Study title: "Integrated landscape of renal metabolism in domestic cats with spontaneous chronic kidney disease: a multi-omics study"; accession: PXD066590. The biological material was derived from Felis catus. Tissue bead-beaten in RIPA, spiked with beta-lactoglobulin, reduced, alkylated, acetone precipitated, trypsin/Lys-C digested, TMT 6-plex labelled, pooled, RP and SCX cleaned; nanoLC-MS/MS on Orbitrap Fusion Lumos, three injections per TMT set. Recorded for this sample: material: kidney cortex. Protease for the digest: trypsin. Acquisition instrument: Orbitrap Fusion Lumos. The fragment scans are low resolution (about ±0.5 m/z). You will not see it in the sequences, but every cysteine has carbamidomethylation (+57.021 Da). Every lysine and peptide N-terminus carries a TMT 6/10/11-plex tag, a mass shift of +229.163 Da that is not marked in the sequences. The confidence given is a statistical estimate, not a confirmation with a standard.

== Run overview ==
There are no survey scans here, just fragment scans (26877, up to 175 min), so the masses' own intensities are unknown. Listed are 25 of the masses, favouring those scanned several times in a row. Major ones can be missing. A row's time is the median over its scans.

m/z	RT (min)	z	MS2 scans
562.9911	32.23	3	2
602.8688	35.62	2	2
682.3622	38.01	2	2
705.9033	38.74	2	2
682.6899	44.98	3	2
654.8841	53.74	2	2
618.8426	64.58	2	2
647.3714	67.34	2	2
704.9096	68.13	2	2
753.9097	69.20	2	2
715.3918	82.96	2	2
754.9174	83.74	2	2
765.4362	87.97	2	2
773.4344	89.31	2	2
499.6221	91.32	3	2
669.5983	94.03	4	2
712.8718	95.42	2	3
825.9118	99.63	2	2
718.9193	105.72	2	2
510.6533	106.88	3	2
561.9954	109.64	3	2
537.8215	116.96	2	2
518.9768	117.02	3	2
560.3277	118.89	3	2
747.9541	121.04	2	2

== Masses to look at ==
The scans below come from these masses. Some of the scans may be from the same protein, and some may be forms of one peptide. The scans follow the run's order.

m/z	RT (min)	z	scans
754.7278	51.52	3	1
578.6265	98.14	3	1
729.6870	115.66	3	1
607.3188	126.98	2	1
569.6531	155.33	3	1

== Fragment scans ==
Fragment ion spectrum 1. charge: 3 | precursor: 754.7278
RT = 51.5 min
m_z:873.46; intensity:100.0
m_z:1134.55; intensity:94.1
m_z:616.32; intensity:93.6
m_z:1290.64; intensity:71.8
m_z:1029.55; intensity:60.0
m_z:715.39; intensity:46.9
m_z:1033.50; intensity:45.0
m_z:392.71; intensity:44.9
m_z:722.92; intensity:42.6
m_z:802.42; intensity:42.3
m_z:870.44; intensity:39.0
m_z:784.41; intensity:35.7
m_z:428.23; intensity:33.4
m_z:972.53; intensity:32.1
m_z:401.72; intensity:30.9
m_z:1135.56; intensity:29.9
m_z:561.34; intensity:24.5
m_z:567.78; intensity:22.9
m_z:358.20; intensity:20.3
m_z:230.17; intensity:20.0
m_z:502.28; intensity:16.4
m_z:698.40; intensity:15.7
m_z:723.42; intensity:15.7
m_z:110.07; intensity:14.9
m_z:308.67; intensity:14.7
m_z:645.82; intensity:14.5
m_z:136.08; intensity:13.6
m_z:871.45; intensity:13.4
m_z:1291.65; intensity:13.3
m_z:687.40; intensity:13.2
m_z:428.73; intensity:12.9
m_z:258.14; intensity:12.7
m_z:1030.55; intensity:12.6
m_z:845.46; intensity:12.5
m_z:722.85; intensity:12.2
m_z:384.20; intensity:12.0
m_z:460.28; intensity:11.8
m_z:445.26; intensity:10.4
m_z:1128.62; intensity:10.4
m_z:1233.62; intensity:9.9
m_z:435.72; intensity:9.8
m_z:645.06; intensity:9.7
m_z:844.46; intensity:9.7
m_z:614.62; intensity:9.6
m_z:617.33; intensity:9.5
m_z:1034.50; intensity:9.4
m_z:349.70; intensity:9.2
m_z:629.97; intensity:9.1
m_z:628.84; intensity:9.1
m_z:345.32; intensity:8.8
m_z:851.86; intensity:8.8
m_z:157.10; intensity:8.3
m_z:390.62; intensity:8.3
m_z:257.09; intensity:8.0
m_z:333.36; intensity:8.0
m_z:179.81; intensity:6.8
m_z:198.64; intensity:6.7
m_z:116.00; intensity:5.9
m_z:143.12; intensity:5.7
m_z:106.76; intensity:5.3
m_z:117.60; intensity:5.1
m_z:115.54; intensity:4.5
Peak assignments: none made
Assignment: not identified

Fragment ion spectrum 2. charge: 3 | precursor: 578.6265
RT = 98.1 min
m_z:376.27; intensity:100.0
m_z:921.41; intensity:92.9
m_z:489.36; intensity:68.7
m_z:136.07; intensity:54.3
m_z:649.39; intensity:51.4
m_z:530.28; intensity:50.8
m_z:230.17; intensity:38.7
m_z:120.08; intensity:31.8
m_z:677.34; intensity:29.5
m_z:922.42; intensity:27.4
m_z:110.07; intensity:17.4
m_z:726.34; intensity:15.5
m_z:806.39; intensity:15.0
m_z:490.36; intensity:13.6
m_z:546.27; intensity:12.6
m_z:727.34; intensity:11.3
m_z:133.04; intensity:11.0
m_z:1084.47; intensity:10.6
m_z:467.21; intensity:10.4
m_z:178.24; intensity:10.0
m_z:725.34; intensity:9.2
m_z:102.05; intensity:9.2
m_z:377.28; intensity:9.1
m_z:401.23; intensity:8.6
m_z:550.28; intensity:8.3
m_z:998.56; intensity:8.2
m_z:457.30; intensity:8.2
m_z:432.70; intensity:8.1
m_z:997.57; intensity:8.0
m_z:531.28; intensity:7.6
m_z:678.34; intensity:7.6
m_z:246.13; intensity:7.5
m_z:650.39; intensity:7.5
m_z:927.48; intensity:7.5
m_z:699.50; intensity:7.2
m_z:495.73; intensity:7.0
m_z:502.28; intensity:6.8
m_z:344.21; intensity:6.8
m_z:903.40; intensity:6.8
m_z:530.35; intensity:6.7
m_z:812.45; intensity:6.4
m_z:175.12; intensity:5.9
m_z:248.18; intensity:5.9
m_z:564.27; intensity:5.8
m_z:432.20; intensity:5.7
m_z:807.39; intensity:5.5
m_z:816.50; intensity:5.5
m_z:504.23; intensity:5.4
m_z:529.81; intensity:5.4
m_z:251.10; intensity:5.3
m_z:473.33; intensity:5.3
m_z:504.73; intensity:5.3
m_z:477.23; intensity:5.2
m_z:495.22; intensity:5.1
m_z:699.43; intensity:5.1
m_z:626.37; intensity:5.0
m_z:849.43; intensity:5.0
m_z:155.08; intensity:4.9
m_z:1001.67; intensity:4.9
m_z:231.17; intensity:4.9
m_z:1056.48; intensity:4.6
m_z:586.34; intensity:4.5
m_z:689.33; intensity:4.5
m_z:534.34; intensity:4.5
Peak assignments: y1 +K 376.27, y2 +L 489.36, y3 +C 649.39, y4 +Y 812.45, y5 +D 927.48, y6 +E 1056.48, b2 +GN 401.23, b3 +E 530.28, b4 +F 677.34, b5 +E 806.39, b6 +D 921.41, b7 +Y 1084.47, b6-H2O 903.40, a3 502.28, immonium F 120.08, immonium Y 136.07, y1 isotope 377.28, y2 isotope 490.36, y3 isotope 650.39, b4 isotope 678.34, b5 isotope 807.39, b6 isotope 922.42
Assignment: GNEFEDYCLK picked at isotope +1 (strong)

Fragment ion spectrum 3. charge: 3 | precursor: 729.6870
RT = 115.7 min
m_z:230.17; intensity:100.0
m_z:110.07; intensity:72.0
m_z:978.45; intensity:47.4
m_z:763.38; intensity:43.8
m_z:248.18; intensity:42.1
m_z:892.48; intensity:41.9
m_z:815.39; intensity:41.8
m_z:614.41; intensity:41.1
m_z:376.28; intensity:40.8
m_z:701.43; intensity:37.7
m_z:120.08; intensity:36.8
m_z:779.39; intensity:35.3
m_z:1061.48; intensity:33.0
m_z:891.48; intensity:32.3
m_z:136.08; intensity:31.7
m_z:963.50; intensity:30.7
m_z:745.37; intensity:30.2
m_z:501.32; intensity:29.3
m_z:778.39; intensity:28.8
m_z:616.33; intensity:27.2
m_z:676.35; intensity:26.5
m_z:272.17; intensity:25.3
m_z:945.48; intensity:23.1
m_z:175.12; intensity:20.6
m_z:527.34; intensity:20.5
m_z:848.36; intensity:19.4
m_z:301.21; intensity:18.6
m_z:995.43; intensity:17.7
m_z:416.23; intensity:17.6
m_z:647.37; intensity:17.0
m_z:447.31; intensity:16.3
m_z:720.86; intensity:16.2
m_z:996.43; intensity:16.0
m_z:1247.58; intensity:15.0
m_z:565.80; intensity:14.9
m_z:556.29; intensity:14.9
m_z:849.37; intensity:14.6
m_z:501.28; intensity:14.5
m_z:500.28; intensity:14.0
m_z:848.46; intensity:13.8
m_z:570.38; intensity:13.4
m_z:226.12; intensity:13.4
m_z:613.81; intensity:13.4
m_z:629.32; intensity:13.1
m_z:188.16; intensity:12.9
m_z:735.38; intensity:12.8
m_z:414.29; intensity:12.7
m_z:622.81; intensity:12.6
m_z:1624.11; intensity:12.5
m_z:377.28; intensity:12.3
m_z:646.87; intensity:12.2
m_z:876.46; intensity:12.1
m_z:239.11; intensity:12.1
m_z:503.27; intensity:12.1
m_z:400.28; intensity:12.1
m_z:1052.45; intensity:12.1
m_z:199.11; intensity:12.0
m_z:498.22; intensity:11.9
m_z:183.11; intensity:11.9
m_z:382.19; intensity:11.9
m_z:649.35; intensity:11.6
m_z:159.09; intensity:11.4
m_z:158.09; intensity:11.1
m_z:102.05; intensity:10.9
Peak assignments: y1 +R 175.12, y2 +P 272.17, y4 +EV 500.28, y5 +E 629.32, y7 +GE 815.39, y8 +Y 978.45, b2 +EG 416.23, b4 +PY 676.35, b5 +S 763.38, b5++ 382.19, b6 +I 876.46, b7 +S 963.50, y1-NH3 158.09, y11-H2O++ 647.37, b5-H2O 745.37, b7-H2O 945.48, a5 735.38, a6 848.46, immonium Y 136.08
Assignment: EGPYSISVM[+15.9949]YGEEEVPR (strong)

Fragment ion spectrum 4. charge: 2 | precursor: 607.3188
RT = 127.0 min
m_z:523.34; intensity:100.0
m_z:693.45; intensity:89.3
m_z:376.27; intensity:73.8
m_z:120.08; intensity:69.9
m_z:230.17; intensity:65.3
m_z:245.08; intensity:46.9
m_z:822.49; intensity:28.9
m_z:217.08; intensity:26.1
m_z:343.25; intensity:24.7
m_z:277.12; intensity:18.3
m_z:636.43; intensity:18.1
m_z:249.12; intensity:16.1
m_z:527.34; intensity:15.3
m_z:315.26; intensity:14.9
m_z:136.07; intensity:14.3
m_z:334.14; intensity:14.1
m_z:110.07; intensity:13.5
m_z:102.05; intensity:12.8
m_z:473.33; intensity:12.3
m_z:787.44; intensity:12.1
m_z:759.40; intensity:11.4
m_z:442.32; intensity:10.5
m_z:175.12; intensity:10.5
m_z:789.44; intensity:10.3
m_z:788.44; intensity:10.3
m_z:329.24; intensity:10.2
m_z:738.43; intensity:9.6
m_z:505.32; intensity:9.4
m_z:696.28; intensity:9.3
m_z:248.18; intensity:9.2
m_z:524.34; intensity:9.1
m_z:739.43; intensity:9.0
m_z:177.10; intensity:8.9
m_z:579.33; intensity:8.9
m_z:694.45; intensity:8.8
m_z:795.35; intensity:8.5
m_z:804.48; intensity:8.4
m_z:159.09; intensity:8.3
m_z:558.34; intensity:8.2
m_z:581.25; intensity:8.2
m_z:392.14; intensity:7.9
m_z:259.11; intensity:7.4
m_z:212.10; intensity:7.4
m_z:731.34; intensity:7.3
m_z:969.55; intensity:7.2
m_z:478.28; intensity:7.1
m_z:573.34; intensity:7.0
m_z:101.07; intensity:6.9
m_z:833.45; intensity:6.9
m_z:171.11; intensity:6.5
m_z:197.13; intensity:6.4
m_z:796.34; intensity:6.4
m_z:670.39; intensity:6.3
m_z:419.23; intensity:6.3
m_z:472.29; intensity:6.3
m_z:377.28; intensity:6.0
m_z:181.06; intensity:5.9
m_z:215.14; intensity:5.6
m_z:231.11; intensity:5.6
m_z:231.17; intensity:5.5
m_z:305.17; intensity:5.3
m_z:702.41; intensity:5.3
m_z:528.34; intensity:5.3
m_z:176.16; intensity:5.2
Peak assignments: y1 +R 175.12, y3 +CG 392.14, y7 702.41, y8 +G 759.40, b8 822.49, y2-NH3 215.14, b6-H2O 636.43, b8-H2O 804.48, a1 259.11
Assignment: GPAGAAPACGR (strong)

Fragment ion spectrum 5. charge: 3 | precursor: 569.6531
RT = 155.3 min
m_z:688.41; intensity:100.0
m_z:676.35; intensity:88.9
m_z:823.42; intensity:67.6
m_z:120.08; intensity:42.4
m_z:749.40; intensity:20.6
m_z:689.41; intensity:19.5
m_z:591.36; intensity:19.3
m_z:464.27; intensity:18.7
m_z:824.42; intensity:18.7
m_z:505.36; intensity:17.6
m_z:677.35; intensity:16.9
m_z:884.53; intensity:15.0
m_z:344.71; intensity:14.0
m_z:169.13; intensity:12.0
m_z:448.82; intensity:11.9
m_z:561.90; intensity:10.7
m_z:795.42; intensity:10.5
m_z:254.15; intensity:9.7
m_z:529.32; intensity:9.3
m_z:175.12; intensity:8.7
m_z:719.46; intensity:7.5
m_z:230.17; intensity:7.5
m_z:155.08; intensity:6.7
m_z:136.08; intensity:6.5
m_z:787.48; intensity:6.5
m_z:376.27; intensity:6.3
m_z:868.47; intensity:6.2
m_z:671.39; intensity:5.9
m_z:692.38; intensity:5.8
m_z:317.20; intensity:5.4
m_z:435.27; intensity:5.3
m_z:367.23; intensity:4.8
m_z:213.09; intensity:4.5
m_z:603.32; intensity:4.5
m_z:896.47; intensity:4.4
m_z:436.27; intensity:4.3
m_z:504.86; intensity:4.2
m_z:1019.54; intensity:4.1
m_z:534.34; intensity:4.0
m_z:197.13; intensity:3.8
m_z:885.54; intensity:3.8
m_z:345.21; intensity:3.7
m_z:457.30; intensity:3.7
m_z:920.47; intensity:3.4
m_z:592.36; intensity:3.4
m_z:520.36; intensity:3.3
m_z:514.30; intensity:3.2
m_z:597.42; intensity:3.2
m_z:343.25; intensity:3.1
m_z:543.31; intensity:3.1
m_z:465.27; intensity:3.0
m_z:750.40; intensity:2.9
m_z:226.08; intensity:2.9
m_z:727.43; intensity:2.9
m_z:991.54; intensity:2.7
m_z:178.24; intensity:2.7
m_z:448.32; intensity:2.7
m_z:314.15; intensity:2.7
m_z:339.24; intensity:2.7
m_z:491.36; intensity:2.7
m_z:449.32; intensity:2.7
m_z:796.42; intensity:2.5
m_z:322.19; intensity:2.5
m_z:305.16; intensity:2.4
Peak assignments: none made
Assignment: no reliable match

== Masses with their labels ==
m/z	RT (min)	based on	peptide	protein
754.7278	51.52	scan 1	unlabelled	-
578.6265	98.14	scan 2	GNEFEDYCLK picked at isotope +1	DDX6
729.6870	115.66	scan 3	EGPYSISVM[+15.9949]YGEEEVPR	FLNA
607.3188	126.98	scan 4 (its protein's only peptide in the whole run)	GPAGAAPACGR	PAOX (rests on one peptide)
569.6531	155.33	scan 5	unlabelled	-